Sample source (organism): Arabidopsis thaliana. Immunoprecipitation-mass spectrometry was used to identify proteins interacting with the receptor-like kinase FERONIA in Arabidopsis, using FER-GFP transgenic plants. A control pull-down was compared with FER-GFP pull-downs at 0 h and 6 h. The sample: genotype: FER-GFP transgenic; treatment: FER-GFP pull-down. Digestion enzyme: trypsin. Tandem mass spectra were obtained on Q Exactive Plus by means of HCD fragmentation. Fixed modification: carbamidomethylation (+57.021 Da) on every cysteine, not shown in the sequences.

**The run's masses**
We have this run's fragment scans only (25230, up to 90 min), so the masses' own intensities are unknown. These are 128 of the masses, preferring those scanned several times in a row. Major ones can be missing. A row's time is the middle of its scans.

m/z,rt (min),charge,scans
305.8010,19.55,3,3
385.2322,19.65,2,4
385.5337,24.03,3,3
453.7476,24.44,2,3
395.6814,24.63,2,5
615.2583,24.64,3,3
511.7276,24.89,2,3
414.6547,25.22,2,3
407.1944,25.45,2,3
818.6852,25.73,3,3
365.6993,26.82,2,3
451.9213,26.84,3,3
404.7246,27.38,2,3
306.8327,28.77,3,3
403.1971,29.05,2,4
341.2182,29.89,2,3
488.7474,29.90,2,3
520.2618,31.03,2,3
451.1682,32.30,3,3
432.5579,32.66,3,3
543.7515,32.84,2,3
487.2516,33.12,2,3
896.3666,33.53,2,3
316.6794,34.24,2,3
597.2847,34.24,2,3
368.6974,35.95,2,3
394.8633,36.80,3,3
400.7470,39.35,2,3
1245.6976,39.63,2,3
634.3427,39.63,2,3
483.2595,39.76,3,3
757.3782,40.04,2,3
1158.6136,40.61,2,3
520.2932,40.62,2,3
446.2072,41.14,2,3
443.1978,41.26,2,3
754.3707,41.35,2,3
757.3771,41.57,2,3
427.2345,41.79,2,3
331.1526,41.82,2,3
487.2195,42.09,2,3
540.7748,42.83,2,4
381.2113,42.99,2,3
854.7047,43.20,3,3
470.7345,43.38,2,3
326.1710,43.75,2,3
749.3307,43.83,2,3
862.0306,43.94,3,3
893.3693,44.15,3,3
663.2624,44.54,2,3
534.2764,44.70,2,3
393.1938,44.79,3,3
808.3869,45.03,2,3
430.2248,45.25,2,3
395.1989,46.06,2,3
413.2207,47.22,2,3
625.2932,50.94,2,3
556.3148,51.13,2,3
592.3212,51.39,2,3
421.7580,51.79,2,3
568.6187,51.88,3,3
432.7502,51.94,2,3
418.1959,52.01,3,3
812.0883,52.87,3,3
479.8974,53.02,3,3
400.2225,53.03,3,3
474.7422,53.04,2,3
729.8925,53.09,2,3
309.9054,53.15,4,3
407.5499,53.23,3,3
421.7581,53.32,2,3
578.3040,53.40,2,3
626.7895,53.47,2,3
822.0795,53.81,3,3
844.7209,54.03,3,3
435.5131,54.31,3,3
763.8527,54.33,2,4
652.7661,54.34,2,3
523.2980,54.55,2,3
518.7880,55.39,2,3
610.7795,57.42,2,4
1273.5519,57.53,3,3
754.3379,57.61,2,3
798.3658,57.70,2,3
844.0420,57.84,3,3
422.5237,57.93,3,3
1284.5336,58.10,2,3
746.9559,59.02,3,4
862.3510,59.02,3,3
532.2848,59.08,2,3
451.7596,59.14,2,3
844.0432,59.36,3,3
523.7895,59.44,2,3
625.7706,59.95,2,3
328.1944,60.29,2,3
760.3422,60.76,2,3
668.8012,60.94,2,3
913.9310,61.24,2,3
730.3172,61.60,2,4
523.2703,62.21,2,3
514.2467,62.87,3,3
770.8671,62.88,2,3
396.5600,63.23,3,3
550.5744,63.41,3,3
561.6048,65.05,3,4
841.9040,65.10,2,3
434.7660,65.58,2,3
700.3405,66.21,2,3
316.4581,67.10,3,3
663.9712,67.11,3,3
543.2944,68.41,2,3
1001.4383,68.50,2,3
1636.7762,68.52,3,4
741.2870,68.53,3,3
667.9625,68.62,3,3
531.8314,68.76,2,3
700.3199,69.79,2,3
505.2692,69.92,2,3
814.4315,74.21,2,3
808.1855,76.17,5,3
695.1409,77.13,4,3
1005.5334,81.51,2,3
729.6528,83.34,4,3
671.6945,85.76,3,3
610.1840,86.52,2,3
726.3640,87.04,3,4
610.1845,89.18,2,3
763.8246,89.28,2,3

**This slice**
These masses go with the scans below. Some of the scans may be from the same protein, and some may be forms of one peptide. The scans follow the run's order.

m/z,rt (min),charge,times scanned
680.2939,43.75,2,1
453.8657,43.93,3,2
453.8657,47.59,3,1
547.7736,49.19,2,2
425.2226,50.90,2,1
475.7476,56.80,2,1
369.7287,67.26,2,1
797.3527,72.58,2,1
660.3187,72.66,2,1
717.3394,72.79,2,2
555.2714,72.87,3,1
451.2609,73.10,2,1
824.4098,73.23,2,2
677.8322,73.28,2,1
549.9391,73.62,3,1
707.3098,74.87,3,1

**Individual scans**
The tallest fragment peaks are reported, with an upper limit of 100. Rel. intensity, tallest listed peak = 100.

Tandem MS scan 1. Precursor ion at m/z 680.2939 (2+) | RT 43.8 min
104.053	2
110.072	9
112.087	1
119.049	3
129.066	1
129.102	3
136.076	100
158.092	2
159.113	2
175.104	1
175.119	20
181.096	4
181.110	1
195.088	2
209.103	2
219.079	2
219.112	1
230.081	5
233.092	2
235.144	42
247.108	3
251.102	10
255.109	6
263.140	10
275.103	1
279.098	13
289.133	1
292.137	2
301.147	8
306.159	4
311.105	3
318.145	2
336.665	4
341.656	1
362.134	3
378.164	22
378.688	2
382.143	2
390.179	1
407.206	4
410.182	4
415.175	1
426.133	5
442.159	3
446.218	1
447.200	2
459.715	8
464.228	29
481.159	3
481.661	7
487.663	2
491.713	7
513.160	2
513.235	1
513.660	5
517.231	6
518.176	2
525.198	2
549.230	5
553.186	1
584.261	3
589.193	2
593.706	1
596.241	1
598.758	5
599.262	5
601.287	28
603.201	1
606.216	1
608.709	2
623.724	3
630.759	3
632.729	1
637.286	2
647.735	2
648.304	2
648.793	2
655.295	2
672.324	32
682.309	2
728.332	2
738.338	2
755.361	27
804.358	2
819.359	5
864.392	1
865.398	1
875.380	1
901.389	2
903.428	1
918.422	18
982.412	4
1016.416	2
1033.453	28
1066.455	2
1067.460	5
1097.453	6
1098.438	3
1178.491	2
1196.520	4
Peaks accounted for:
104.053: imm(M)
110.072: imm(H)
112.087: imm(R-NH3)
136.076: imm(Y)
158.092: y1-NH3+
175.119: y1+
195.088: HG internal
209.103: AH internal
219.079: M(+15.99)A internal
235.144: a2+
251.102: YD-CO internal
263.140: b2+
279.098: YD internal
289.133: y2-NH3+
301.147: y5++
306.159: y2+
311.105: YM(+15.99) internal
336.665: y6++
378.164: b3+
382.143: YM(+15.99)A internal
390.179: y3-NH3+
407.206: y3+
410.182: y7++
426.133: DYM(+15.99) internal
442.159: YDY internal
446.218: y4-H2O+
447.200: y4-NH3+
459.715: y8-CH4SO++
464.228: y4+
491.713: y8++
517.231: y9-CH4SO++
549.230: y9++
584.261: y5-NH3+
589.193: YDYM(+15.99) internal
598.758: y10-CH4SO++
599.262: y10-CH4SO++ 13C
601.287: y5+
630.759: y10++
655.295: y6-NH3+
672.324: y6+
755.361: y7-CH4SO+
819.359: y7+
918.422: y8-CH4SO+
1033.453: y9-CH4SO+
1097.453: y9+
1196.520: y10-CH4SO+
Proposed peptides: {"VYDYM(+15.99)AHGTMR": "very high"}
From: Receptor-like protein kinase FERONIA (FER, Q9SCZ4)

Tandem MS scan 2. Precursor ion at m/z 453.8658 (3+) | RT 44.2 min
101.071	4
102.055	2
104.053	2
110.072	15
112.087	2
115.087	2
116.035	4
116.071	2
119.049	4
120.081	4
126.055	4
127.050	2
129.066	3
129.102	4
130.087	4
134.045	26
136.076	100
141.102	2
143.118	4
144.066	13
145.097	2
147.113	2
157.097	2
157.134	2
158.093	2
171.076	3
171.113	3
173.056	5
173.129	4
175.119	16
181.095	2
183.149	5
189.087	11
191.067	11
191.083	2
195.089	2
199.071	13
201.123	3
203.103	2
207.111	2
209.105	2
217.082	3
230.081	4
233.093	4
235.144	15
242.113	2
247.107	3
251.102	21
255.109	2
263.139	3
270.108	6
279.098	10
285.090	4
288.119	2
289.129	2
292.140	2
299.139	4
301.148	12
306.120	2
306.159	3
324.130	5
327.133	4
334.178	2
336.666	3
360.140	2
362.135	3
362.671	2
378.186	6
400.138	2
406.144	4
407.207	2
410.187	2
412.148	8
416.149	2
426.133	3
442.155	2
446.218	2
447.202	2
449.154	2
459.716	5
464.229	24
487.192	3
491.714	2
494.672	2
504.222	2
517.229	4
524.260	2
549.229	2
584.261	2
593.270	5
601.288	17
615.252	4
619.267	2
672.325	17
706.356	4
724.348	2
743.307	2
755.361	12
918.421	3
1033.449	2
Same neutral mass as scan 1, in a different charge state and at about the same time. Recurring here: that scan's y4+, y5+, y5++, y6+, y6++, y7++, y8++ and y9++.
Peaks accounted for:
104.053: imm(M)
110.072: imm(H)
112.087: imm(R-NH3)
136.076: imm(Y)
158.093: y1-NH3+
175.119: y1+
195.089: HG internal
209.105: AH internal
235.144: a2+
251.102: YD-CO internal
263.139: b2+
279.098: YD internal
289.129: y2-NH3+
292.140: y5-H2O++
301.148: y5++
306.159: y2+
336.666: y6++
378.186: y7-CH4SO++
407.207: y3+
410.187: y7++
426.133: DYM(+15.99) internal
446.218: y4-H2O+
447.202: y4-NH3+
459.716: y8-CH4SO++
464.229: y4+
491.714: y8++
517.229: y9-CH4SO++
549.229: y9++
584.261: y5-NH3+
601.288: y5+
672.325: y6+
755.361: y7-CH4SO+
918.421: y8-CH4SO+
1033.449: y9-CH4SO+
Proposed peptides: {"VYDYM(+15.99)AHGTMR": "very high"}
From: Receptor-like protein kinase FERONIA (FER, Q9SCZ4)

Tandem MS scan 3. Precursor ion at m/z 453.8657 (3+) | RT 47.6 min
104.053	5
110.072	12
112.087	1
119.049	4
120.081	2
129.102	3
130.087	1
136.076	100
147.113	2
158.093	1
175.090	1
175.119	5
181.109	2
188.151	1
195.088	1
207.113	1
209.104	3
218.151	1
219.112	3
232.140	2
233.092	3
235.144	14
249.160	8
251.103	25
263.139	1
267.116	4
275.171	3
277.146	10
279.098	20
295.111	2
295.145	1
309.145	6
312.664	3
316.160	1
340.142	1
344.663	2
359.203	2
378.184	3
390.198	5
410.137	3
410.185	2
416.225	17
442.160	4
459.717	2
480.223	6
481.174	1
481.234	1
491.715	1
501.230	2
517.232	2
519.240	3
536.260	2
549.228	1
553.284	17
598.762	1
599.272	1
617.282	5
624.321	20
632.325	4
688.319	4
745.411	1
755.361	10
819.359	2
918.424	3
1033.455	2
Same precursor as scan 2, but 3 min later. A modification may sit on another residue here, which would move the fragments between the two sites. Recurring here: that scan's b2+, y1+, y7++, y8++ and y9++.
Peaks accounted for:
104.053: imm(M)
110.072: imm(H)
112.087: imm(R-NH3)
136.076: imm(Y)
158.093: y1-NH3+
175.119: y1+
181.109: AH-CO internal
195.088: HG internal
209.104: AH internal
235.144: a2+
251.103: YD-CO internal
263.139: b2+
267.116: YM-CO internal
277.146: y5-CH4SO++
279.098: YD internal
295.111: YM internal
309.145: y5++
312.664: y6-CH4SO++
340.142: MAH internal
344.663: y6++
359.203: y3-CH4SO+
378.184: y7-CH4SO++
410.137: DYM internal
410.185: y7++
416.225: y4-CH4SO+
442.160: YDY internal
459.717: y8-CH4SO++
480.223: y4+
481.174: DYMA internal
491.715: y8++
517.232: y9-CH4SO++
549.228: y9++
553.284: y5-CH4SO+
599.272: y5-H2O+
617.282: y5+
624.321: y6-CH4SO+
688.319: y6+
755.361: y7-CH4SO+
819.359: y7+
918.424: y8-CH4SO+
1033.455: y9-CH4SO+
Proposed peptides: {"VYDYMAHGTM(+15.99)R": "high"}
From: Receptor-like protein kinase FERONIA (FER, Q9SCZ4)

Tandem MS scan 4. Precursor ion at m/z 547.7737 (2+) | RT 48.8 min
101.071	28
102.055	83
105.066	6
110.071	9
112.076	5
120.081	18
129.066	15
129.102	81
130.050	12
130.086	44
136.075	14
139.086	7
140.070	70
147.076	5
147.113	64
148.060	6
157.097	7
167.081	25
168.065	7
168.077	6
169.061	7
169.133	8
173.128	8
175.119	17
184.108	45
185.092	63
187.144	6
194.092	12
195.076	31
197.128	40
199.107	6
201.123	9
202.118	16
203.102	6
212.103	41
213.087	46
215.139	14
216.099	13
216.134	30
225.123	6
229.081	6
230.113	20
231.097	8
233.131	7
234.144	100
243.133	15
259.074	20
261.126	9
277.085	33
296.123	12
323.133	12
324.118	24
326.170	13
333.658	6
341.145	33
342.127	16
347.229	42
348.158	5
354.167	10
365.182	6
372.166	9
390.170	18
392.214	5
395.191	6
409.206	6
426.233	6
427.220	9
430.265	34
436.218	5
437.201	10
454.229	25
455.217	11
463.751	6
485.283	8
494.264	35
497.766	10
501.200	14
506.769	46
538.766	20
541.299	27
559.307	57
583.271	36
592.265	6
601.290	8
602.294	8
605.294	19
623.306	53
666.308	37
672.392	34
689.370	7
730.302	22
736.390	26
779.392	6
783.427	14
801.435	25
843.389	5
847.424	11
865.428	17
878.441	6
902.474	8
Peaks accounted for:
101.071: a1+
102.055: imm(E)
129.102: y1-H2O+
130.086: y1-NH3+
147.113: y1+
202.118: a2+
212.103: b2-H2O+
213.087: b2-NH3+
216.134: y2-H2O+
230.113: b2+
234.144: y2+
341.145: b3-H2O+
342.127: b3-NH3+
347.229: y3+
348.158: M(+15.99)LS internal
390.170: IEM(+15.99) internal
430.265: y4-CH4SO+
454.229: b4-H2O+
455.217: b4-NH3+
494.264: y4+
538.766: precursor-H2O++
559.307: y5-CH4SO+
583.271: b5-H2O+
605.294: y5-H2O+
623.306: y5+
672.392: y6-CH4SO+
730.302: b6-H2O+
736.390: y6+
801.435: y7-CH4SO+
843.389: b7-H2O+
847.424: y7-H2O+
865.428: y7+
Proposed peptides: {"QTEIEM(+15.99)LSK": "very high"}
From: Receptor-like protein kinase FERONIA (FER, Q9SCZ4)

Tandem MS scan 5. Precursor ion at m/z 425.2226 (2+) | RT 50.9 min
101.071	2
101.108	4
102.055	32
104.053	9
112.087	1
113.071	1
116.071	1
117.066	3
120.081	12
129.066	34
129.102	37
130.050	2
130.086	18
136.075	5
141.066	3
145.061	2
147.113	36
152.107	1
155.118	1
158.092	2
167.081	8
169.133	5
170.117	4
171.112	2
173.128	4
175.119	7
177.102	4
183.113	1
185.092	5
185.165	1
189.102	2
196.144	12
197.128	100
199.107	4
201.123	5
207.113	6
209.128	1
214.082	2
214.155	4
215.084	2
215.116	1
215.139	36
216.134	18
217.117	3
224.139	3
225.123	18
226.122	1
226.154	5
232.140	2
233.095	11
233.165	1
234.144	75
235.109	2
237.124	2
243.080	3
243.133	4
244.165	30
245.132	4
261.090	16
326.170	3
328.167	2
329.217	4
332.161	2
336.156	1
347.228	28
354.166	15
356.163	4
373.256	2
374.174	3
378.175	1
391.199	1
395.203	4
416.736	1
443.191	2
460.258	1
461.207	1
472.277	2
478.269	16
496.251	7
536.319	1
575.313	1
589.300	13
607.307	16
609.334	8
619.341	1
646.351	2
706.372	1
Against scan 4, this peptide measures about 245.10 Da lighter. Recurring here: that scan's y1+, y2+ and y3+.
Peaks accounted for:
101.108: imm(K)
102.055: a1+
104.053: imm(M)
129.102: y1-H2O+
130.086: y1-NH3+
147.113: y1+
173.128: LS-CO internal
183.113: LS-H2O internal
201.123: LS internal
215.139: a2+
216.134: y2-H2O+
217.117: y2-NH3+
225.123: b2-H2O+
233.095: EM-CO internal
234.144: y2+
243.080: EM-H2O internal
243.133: b2+
245.132: ML internal
261.090: EM internal
329.217: y3-H2O+
332.161: MLS internal
347.228: y3+
354.166: b3-H2O+
356.163: IEM-H2O internal
374.174: IEM internal
460.258: y4-H2O+
461.207: EMLS internal
478.269: y4+
589.300: y5-H2O+
607.307: y5+
Proposed peptides: {"EIEMLSK": "moderate", "ELEMLSK": "very low"}
These differ only by I and L, which have the same mass.
From: Receptor-like protein kinase FERONIA (FER, Q9SCZ4) (or a close relative)

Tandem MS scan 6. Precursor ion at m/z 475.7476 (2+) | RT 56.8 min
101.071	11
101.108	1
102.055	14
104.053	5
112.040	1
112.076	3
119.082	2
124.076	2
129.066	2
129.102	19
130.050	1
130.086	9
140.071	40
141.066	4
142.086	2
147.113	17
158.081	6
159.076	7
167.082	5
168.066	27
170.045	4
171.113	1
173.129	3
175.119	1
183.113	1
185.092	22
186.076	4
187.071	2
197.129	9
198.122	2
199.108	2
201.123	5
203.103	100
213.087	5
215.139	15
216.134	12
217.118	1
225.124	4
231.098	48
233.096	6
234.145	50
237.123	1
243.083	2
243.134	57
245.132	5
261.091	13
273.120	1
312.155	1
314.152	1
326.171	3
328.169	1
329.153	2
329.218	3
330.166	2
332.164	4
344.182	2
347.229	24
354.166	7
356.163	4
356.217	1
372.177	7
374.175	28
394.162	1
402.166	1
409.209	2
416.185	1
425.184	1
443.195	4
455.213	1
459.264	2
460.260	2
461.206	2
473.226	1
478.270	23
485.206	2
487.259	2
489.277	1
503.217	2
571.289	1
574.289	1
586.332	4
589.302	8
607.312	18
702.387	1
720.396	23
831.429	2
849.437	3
Compared with scan 4, the neutral mass is about 144.05 Da lighter. Shared peaks include scan 4's y1+, y2+ and y3+.
Peaks accounted for:
101.108: imm(K)
102.055: imm(E)
104.053: imm(M)
129.102: y1-H2O+
130.086: y1-NH3+
147.113: y1+
173.129: LS-CO internal
183.113: LS-H2O internal
201.123: LS internal
203.103: a2+
213.087: b2-H2O+
215.139: EI-CO internal
216.134: y2-H2O+
217.118: y2-NH3+
225.124: EI-H2O internal
231.098: b2+
233.096: EM-CO internal
234.145: y2+
243.134: EI internal
245.132: ML internal
261.091: EM internal
314.152: MLS-H2O internal
326.171: b3-H2O+
329.218: y3-H2O+
332.164: MLS internal
344.182: b3+
347.229: y3+
354.166: EIE-H2O internal
356.163: IEM-H2O internal
372.177: EIE internal
374.175: IEM internal
455.213: b4-H2O+
460.260: y4-H2O+
461.206: EMLS internal
473.226: b4+
478.270: y4+
487.259: IEML internal
503.217: EIEM internal
589.302: y5-H2O+
607.312: y5+
702.387: y6-H2O+
720.396: y6+
831.429: y7-H2O+
849.437: y7+
Proposed peptides: {"TEIEMLSK": "high", "TELEMLSK": "very low"}
These differ only by I and L, which have the same mass.
From: Receptor-like protein kinase FERONIA (FER, Q9SCZ4) (or a close relative)

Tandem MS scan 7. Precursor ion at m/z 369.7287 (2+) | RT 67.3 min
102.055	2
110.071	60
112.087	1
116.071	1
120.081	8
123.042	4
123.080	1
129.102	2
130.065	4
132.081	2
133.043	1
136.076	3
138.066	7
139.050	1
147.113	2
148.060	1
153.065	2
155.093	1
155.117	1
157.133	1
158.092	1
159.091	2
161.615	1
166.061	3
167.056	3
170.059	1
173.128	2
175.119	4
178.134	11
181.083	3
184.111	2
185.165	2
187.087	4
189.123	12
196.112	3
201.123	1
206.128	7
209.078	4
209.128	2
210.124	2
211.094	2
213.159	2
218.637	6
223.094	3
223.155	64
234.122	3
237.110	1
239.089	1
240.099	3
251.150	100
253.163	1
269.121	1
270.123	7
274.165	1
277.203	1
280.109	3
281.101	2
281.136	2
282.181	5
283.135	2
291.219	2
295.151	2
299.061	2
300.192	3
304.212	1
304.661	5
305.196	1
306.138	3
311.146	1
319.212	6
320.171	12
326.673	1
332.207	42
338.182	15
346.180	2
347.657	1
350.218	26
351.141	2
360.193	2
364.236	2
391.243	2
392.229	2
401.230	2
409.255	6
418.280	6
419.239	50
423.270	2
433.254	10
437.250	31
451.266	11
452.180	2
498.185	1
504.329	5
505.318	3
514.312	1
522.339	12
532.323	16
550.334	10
Peaks accounted for:
110.071: imm(H)
173.128: SL-CO internal
185.165: LV-CO internal
189.123: y2+
201.123: SL internal
210.124: b4-H2O++
213.159: LV internal
223.155: a2+
251.150: b2+
282.181: LVS-H2O internal
300.192: LVS internal
350.218: b3+
409.255: a4+
419.239: b4-H2O+
437.250: b4+
522.339: a5+
532.323: b5-H2O+
550.334: b5+
Proposed peptides: {"HLVSLIG": "high"}
From: Receptor-like protein kinase FERONIA (FER, Q9SCZ4) (or a close relative)

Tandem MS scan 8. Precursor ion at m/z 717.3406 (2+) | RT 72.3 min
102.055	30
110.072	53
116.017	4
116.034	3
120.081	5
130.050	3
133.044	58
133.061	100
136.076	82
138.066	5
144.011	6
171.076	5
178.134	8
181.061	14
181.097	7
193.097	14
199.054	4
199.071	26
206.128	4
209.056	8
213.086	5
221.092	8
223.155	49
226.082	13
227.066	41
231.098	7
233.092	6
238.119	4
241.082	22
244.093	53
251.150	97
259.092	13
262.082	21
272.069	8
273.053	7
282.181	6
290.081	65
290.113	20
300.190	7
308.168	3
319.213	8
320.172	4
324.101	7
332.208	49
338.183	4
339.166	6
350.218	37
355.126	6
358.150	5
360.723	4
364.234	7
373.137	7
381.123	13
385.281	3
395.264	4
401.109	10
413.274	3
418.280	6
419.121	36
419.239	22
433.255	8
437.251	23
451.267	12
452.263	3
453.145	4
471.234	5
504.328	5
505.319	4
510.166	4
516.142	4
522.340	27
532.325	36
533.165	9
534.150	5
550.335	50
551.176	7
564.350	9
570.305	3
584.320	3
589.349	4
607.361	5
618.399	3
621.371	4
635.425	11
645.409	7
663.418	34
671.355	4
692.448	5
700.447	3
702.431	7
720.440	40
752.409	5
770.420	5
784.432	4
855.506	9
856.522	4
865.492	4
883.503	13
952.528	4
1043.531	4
Against scan 7, the neutral mass is about 695.22 Da heavier. Recurring here: scan 7's b2+, b3+, b4+ and b5+.
Peaks accounted for:
102.055: imm(E)
110.072: imm(H)
116.034: y1-NH3+
133.044: imm(C(cam))
133.061: y1+
136.076: imm(Y)
193.097: GY-CO internal
221.092: GY internal
223.155: a2+
231.098: EE-CO internal
241.082: EE-H2O internal
244.093: y2-H2O+
251.150: b2+
259.092: EE internal
272.069: CE-H2O internal
282.181: LVS-H2O internal
290.081: CE internal
300.190: LVS internal
324.101: YC internal
350.218: b3+
360.723: b7++
373.137: y3-H2O+
381.123: GYC internal
401.109: CEE-H2O internal
413.274: LVSL internal
419.121: CEE internal
419.239: b4-H2O+
433.255: b8-H2O++
437.251: b4+
453.145: YCE internal
510.166: GYCE internal
522.340: a5+
532.325: b5-H2O+
533.165: y4-H2O+
534.150: y4-NH3+
550.335: b5+
551.176: y4+
635.425: a6+
645.409: b6-H2O+
663.418: b6+
692.448: a7+
702.431: b7-H2O+
720.440: b7+
855.506: a8+
865.492: b8-H2O+
883.503: b8+
1043.531: b9+
Proposed peptides: {"HLVSLIGYCEEN": "very high"}
From: Receptor-like protein kinase FERONIA (FER, Q9SCZ4)

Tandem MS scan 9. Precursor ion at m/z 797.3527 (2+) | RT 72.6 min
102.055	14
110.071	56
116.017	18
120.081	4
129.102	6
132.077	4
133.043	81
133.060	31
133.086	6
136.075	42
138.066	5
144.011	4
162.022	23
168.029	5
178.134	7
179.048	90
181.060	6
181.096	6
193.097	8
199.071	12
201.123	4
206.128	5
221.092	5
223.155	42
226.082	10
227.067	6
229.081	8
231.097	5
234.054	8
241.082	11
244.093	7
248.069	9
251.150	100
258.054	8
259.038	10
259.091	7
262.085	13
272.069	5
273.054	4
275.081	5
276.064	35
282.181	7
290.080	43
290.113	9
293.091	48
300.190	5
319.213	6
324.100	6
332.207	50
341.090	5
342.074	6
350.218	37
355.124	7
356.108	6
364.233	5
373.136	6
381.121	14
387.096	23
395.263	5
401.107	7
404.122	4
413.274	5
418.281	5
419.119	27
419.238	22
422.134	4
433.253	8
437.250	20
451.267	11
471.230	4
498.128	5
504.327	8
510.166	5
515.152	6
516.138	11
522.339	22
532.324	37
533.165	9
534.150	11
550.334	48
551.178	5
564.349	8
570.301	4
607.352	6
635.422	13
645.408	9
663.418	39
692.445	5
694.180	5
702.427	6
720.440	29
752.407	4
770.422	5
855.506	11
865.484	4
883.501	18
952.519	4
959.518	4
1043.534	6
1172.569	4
Against scan 8, this peptide measures about 160.02 Da heavier. Recurring here: that scan's b2+, b3+, b4+, b5+, b6+, b7+, b8+ and b9+. Shifted by that mass: scan 8's y1+ to 293.091 (y2+ here).
Peaks accounted for:
102.055: imm(E)
110.071: imm(H)
133.043: imm(C(cam))
136.075: imm(Y)
179.048: y1+
193.097: GY-CO internal
201.123: SL internal
221.092: GY internal
223.155: a2+
226.082: EN-H2O internal
231.097: EE-CO internal
241.082: EE-H2O internal
244.093: EN internal
251.150: b2+
259.091: EE internal
262.085: CE-CO internal
272.069: CE-H2O internal
275.081: y2-H2O+
276.064: y2-NH3+
282.181: LVS-H2O internal
290.080: CE internal
293.091: y2+
300.190: LVS internal
324.100: YC internal
350.218: b3+
355.124: EEN-H2O internal
373.136: EEN internal
381.121: GYC internal
404.122: y3-H2O+
413.274: LVSL internal
419.119: CEE internal
419.238: b4-H2O+
422.134: y3+
433.253: b8-H2O++
437.250: b4+
510.166: GYCE internal
522.339: a5+
532.324: b5-H2O+
533.165: y4-H2O+
534.150: y4-NH3+
550.334: b5+
551.178: y4+
635.422: a6+
645.408: b6-H2O+
663.418: b6+
692.445: a7+
694.180: y5-NH3+
702.427: b7-H2O+
720.440: b7+
855.506: a8+
865.484: b8-H2O+
883.501: b8+
1043.534: b9+
1172.569: b10+
Proposed peptides: {"HLVSLIGYCEENC": "very high"}
From: Receptor-like protein kinase FERONIA (FER, Q9SCZ4)

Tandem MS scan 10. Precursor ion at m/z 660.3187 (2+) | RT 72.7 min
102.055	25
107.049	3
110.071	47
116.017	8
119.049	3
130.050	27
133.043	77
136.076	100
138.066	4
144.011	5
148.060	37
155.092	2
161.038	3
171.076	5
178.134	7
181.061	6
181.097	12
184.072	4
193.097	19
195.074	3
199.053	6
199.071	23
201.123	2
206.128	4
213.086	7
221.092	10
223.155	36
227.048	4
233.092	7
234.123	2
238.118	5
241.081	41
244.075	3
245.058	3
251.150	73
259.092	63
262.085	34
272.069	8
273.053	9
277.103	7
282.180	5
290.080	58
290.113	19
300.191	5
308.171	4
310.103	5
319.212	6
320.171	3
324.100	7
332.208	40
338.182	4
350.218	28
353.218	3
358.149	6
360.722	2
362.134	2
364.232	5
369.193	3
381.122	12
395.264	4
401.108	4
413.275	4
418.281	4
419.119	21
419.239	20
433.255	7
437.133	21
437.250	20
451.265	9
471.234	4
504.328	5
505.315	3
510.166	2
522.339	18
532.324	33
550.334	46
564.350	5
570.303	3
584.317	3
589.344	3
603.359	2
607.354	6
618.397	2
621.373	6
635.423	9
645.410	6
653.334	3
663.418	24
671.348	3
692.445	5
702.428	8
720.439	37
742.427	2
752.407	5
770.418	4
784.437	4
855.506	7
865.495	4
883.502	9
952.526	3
Against scan 8, the neutral mass is about 114.04 Da lighter. The peaks in common include that scan's b2+, b3+, b4+, b5+, b6+, b7+, b7++ and b8+. Shifted by that mass: that scan's y4+ to 437.133 (y3+ here).
Peaks accounted for:
102.055: imm(E)
110.071: imm(H)
130.050: y1-H2O+
133.043: imm(C(cam))
136.076: imm(Y)
148.060: y1+
193.097: GY-CO internal
201.123: SL internal
221.092: GY internal
223.155: a2+
251.150: b2+
259.092: y2-H2O+
262.085: CE-CO internal
272.069: CE-H2O internal
277.103: y2+
282.180: LVS-H2O internal
290.080: CE internal
300.191: LVS internal
324.100: YC internal
350.218: b3+
360.722: b7++
381.122: GYC internal
413.275: LVSL internal
419.119: y3-H2O+
419.239: b4-H2O+
437.133: y3+
437.250: b4+
510.166: GYCE internal
522.339: a5+
532.324: b5-H2O+
550.334: b5+
635.423: a6+
645.410: b6-H2O+
663.418: b6+
692.445: a7+
702.428: b7-H2O+
720.439: b7+
855.506: a8+
865.495: b8-H2O+
883.502: b8+
Proposed peptides: {"HLVSLIGYCEE": "very high"}
From: Receptor-like protein kinase FERONIA (FER, Q9SCZ4)

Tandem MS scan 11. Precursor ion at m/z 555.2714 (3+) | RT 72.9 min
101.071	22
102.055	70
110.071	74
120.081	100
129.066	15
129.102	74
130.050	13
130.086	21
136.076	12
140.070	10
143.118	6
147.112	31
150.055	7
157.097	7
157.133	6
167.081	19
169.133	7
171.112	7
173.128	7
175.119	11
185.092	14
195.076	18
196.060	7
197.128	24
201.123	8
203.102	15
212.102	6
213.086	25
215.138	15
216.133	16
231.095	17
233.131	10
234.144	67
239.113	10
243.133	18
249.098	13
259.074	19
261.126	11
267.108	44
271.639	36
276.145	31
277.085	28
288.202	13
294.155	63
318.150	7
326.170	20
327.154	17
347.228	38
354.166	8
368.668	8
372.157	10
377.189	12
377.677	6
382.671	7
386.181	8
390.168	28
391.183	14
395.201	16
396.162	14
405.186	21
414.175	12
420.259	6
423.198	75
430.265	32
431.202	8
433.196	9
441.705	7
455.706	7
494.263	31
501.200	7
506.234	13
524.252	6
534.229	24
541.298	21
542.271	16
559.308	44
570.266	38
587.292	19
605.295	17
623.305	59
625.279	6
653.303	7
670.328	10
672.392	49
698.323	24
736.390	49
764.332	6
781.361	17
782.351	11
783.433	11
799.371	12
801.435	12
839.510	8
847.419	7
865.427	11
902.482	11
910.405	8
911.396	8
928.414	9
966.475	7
Compared with scan 4, the neutral mass is about 569.26 Da heavier. Recurring here: scan 4's y1+, y2+, y3+, y4+, y5+, y6+ and y7+. Shifted by that mass: that scan's b2+ to 799.371 (b7+ here).
Peaks accounted for:
101.071: imm(Q)
102.055: imm(E)
110.071: imm(H)
120.081: imm(F)
129.102: a2+
130.086: y1-NH3+
147.112: y1+
157.097: b2+
173.128: LS-CO internal
201.123: LS internal
203.102: TE-CO internal
212.102: b4++
213.086: TE-H2O internal
215.138: EI-CO internal
216.133: y2-H2O+
231.095: TE internal
233.131: M(+15.99)L-CO internal
234.144: y2+
239.113: HE-CO internal
243.133: EI internal
249.098: HE-H2O internal
259.074: EM(+15.99)-H2O internal
261.126: M(+15.99)L internal
267.108: HE internal
276.145: b3-H2O+
277.085: EM(+15.99) internal
294.155: b3+
347.228: y3+
372.157: IEM(+15.99)-H2O internal
390.168: IEM(+15.99) internal
391.183: b7-H2O++
395.201: a4+
405.186: b4-H2O+
414.175: HEF internal
423.198: b4+
430.265: y4-CH4SO+
455.706: b8-H2O++
494.263: y4+
542.271: a5+
559.308: y5-CH4SO+
570.266: b5+
605.295: y5-H2O+
623.305: y5+
670.328: a6+
672.392: y6-CH4SO+
698.323: b6+
736.390: y6+
781.361: b7-H2O+
782.351: b7-NH3+
799.371: b7+
801.435: y7-CH4SO+
847.419: y7-H2O+
865.427: y7+
902.482: y8-CH4SO+
910.405: b8-H2O+
911.396: b8-NH3+
928.414: b8+
966.475: y8+
Proposed peptides: {"GVHEFQTEIEM(+15.99)LSK": "very high"}
From: Receptor-like protein kinase FERONIA (FER, Q9SCZ4)

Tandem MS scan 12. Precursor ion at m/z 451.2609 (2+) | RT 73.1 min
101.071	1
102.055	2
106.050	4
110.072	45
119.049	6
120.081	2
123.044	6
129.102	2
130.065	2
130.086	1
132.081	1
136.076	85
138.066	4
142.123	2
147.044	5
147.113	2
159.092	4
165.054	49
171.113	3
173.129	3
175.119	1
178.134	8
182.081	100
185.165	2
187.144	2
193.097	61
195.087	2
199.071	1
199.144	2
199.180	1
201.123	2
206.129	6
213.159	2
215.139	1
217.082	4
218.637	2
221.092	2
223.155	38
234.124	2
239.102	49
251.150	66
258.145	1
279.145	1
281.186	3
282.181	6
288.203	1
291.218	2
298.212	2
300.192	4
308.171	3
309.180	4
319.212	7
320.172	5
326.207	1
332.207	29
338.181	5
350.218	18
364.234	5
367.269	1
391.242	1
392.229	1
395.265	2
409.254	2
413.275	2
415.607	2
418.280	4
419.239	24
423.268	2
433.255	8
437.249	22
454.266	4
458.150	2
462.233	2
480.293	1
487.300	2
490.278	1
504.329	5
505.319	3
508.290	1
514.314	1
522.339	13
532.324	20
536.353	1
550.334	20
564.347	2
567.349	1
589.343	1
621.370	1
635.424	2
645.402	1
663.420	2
Compared with scan 7, this peptide measures about 163.06 Da heavier. Shared peaks include that scan's b2+, b3+, b4+ and b5+.
Peaks accounted for:
110.072: imm(H)
136.076: imm(Y)
171.113: IG internal
173.129: SL-CO internal
182.081: y1+
185.165: LV-CO internal
201.123: SL internal
213.159: LV internal
221.092: y2-H2O+
223.155: a2+
239.102: y2+
251.150: b2+
282.181: LVS-H2O internal
300.192: LVS internal
350.218: b3+
409.254: a4+
413.275: LVSL internal
419.239: b4-H2O+
437.249: b4+
522.339: a5+
532.324: b5-H2O+
550.334: b5+
635.424: a6+
645.402: b6-H2O+
663.420: b6+
Proposed peptides: {"HLVSLIGY": "high"}
From: Receptor-like protein kinase FERONIA (FER, Q9SCZ4) (or a close relative)

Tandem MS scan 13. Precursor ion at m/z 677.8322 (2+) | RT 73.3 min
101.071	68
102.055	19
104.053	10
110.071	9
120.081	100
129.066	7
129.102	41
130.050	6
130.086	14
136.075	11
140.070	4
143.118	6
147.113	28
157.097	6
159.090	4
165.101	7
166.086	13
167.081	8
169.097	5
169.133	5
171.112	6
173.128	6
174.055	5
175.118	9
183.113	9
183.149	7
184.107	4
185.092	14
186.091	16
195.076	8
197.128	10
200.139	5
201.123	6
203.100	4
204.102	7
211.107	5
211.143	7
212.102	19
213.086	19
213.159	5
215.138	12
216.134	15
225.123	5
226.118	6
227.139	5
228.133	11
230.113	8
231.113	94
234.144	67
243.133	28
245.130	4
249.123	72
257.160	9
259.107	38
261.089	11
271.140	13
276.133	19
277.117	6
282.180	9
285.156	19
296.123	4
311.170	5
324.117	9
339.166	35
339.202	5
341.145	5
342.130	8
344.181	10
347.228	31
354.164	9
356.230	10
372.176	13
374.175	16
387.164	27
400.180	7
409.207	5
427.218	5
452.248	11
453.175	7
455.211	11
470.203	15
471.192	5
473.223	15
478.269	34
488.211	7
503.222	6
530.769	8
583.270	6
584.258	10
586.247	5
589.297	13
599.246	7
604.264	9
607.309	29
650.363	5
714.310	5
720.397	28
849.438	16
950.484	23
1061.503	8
Against scan 6, the neutral mass is about 404.17 Da heavier. The peaks in common include that scan's y1+, y2+, y3+, y4+, y5+, y6+ and y7+.
Peaks accounted for:
101.071: imm(Q)
102.055: a1+
104.053: imm(M)
120.081: imm(F)
129.102: y1-H2O+
130.086: y1-NH3+
147.113: y1+
216.134: y2-H2O+
234.144: y2+
249.123: a2+
259.107: b2-H2O+
277.117: b2+
344.181: TEI internal
347.228: y3+
354.164: EIE-H2O internal
372.176: EIE internal
374.175: IEM internal
387.164: b3-H2O+
473.223: TEIE internal
478.269: y4+
488.211: b4-H2O+
530.769: y9-H2O++
589.297: y5-H2O+
607.309: y5+
720.397: y6+
849.438: y7+
950.484: y8+
Proposed peptides: {"EFQTEIEMLSK": "very high"}
From: Receptor-like protein kinase FERONIA (FER, Q9SCZ4)

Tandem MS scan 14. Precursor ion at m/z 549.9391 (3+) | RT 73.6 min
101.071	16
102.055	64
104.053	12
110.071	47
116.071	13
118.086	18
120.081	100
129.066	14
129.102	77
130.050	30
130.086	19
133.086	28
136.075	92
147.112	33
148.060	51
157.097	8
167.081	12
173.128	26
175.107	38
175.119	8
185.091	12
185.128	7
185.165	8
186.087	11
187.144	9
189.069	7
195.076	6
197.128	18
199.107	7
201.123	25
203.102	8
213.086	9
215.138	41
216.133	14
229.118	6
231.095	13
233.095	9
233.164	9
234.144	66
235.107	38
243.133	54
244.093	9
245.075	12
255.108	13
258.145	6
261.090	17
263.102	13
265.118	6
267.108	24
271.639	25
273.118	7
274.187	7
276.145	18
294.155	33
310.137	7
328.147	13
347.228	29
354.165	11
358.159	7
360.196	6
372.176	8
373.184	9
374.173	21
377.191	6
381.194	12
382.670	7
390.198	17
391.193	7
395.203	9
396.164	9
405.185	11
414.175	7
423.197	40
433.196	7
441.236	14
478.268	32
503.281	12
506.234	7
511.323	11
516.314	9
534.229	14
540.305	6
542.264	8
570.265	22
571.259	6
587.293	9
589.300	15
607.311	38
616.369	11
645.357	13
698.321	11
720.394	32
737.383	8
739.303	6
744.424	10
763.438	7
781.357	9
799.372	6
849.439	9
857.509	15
Against scan 11, the neutral mass is about 16.00 Da lighter. Shared peaks include that scan's b3+, b4+, b5+, b6+, b7+, y1+, y2+ and y3+. Moved by the same mass: that scan's y4+ to 478.268, y5+ to 607.311, y6+ to 720.394, y7+ to 849.439.
Peaks accounted for:
101.071: imm(Q)
102.055: imm(E)
104.053: imm(M)
110.071: imm(H)
120.081: imm(F)
129.102: a2+
130.086: y1-NH3+
147.112: y1+
157.097: b2+
216.133: y2-H2O+
234.144: y2+
276.145: b3-H2O+
294.155: b3+
347.228: y3+
354.165: EIE-H2O internal
372.176: EIE internal
374.173: IEM internal
395.203: a4+
396.164: HEF-H2O internal
405.185: b4-H2O+
414.175: HEF internal
423.197: b4+
478.268: y4+
570.265: b5+
589.300: y5-H2O+
607.311: y5+
698.321: b6+
720.394: y6+
781.357: b7-H2O+
799.372: b7+
849.439: y7+
Proposed peptides: {"GVHEFQTEIEMLSK": "very high"}
From: Receptor-like protein kinase FERONIA (FER, Q9SCZ4)

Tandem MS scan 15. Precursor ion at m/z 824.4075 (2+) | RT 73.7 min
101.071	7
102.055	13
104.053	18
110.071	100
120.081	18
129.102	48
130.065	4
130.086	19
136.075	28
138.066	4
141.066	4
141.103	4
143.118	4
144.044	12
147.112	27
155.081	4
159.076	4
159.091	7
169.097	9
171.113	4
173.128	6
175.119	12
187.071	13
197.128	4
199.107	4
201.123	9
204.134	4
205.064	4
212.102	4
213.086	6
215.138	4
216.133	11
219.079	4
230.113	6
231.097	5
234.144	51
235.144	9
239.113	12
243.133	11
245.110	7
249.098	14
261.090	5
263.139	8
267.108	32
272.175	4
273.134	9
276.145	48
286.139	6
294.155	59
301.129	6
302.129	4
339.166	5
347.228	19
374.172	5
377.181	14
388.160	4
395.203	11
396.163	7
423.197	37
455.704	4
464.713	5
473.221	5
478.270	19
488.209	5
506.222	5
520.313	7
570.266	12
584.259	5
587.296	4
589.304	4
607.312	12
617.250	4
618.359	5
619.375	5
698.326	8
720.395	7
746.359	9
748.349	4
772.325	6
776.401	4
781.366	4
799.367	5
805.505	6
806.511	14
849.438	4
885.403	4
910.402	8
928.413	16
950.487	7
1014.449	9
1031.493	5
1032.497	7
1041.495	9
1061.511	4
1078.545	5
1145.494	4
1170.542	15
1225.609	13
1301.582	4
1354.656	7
The same neutral mass as scan 14, at another charge and at about the same time. Recurring here: scan 14's b7+, y1+, y2+, y3+, y4+, y5+, y6+ and y7+.
Peaks accounted for:
101.071: imm(Q)
102.055: imm(E)
104.053: imm(M)
110.071: imm(H)
120.081: imm(F)
129.102: a2+
130.086: y1-NH3+
147.112: y1+
173.128: LS-CO internal
201.123: LS internal
212.102: QT-H2O internal
213.086: TE-H2O internal
215.138: EI-CO internal
216.133: y2-H2O+
230.113: QT internal
231.097: TE internal
234.144: y2+
239.113: HE-CO internal
243.133: EI internal
249.098: HE-H2O internal
261.090: EM internal
267.108: HE internal
276.145: b3-H2O+
294.155: b3+
347.228: y3+
374.172: IEM internal
377.181: FQT internal
395.203: a4+
423.197: b4+
455.704: b8-H2O++
464.713: b8++
473.221: TEIE internal
478.270: y4+
506.222: EFQT internal
570.266: b5+
589.304: y5-H2O+
607.312: y5+
698.326: b6+
720.395: y6+
746.359: y12++
781.366: b7-H2O+
799.367: b7+
849.438: y7+
910.402: b8-H2O+
928.413: b8+
950.487: y8+
1041.495: b9+
1061.511: y9-NH3+
1078.545: y9+
1170.542: b10+
1225.609: y10+
1301.582: b11+
1354.656: y11+
Proposed peptides: {"GVHEFQTEIEMLSK": "very high"}
From: Receptor-like protein kinase FERONIA (FER, Q9SCZ4)

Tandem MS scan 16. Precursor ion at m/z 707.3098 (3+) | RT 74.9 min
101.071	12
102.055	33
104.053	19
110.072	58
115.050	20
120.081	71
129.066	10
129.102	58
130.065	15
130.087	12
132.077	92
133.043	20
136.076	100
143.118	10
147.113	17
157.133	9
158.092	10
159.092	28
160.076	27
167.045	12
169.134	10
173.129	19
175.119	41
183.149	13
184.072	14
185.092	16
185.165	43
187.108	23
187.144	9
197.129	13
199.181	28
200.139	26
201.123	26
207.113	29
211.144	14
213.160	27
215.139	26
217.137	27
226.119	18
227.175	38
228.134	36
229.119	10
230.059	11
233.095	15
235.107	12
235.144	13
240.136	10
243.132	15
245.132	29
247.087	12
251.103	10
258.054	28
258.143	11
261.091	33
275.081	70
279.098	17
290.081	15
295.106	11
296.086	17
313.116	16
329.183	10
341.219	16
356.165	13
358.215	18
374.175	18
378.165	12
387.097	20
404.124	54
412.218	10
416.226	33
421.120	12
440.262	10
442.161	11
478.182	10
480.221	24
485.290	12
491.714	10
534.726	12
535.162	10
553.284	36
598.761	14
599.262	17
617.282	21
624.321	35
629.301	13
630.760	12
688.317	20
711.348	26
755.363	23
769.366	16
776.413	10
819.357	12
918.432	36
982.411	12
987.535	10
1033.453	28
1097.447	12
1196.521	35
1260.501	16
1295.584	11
Compared with scan 3, this peptide measures about 760.33 Da heavier. Shared peaks include that scan's y1+, y4+, y5+, y6+, y7+ and y8++.
Peaks accounted for:
102.055: imm(E)
104.053: imm(M)
110.072: imm(H)
133.043: imm(C(cam))
136.076: imm(Y)
158.092: y1-NH3+
175.119: y1+
247.087: a2+
258.054: b2-NH3+
275.081: b2+
356.165: EMI-H2O internal
358.215: MIL internal
374.175: EMI internal
378.165: VYD internal
387.097: b3-NH3+
404.124: b3+
416.226: y4-CH4SO+
421.120: CEM internal
442.161: YDY internal
480.221: y4+
491.714: y8++
535.162: b4+
553.284: y5-CH4SO+
598.761: y10-CH4SO++
599.262: y5-H2O+
617.282: y5+
624.321: y6-CH4SO+
630.760: y10++
688.317: y6+
755.363: y7-CH4SO+
819.357: y7+
982.411: y8+
1033.453: y9-CH4SO+
1097.447: y9+
1260.501: y10+
1295.584: y11-CH4SO+
Proposed peptides: {"NCEMILVYDYMAHGTM(+15.99)R": "very high"}
From: Receptor-like protein kinase FERONIA (FER, Q9SCZ4)

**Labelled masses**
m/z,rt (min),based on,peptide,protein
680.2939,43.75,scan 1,VYDYM(+15.99)AHGTMR,FER
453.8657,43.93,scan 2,VYDYM(+15.99)AHGTMR,FER
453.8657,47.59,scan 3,VYDYMAHGTM(+15.99)R,FER
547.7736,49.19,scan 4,QTEIEM(+15.99)LSK,FER
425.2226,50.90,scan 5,EIEMLSK (I or L uncertain),FER (or a close relative)
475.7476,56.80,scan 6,TEIEMLSK,FER (or a close relative)
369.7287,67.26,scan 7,HLVSLIG,FER (or a close relative)
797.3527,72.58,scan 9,HLVSLIGYCEENC,FER
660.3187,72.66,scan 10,HLVSLIGYCEE,FER
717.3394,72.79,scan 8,HLVSLIGYCEEN,FER
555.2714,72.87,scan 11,GVHEFQTEIEM(+15.99)LSK,FER
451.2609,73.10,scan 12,HLVSLIGY,FER (or a close relative)
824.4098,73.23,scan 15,GVHEFQTEIEMLSK,FER
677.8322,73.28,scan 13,EFQTEIEMLSK,FER
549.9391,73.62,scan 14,GVHEFQTEIEMLSK,FER
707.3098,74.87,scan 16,NCEMILVYDYMAHGTM(+15.99)R,FER

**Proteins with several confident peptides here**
- Scans 1, 2, 3, 4, 5, 6, 7, 8, 9, 10, 11, 12, 13, 14, 15 and 16: 12 peptides of Receptor-like protein kinase FERONIA (FER, Q9SCZ4). These scans cover residues 574-587 and 592-619 of its 895 residues. 4 of the peptides could also come from a close relative.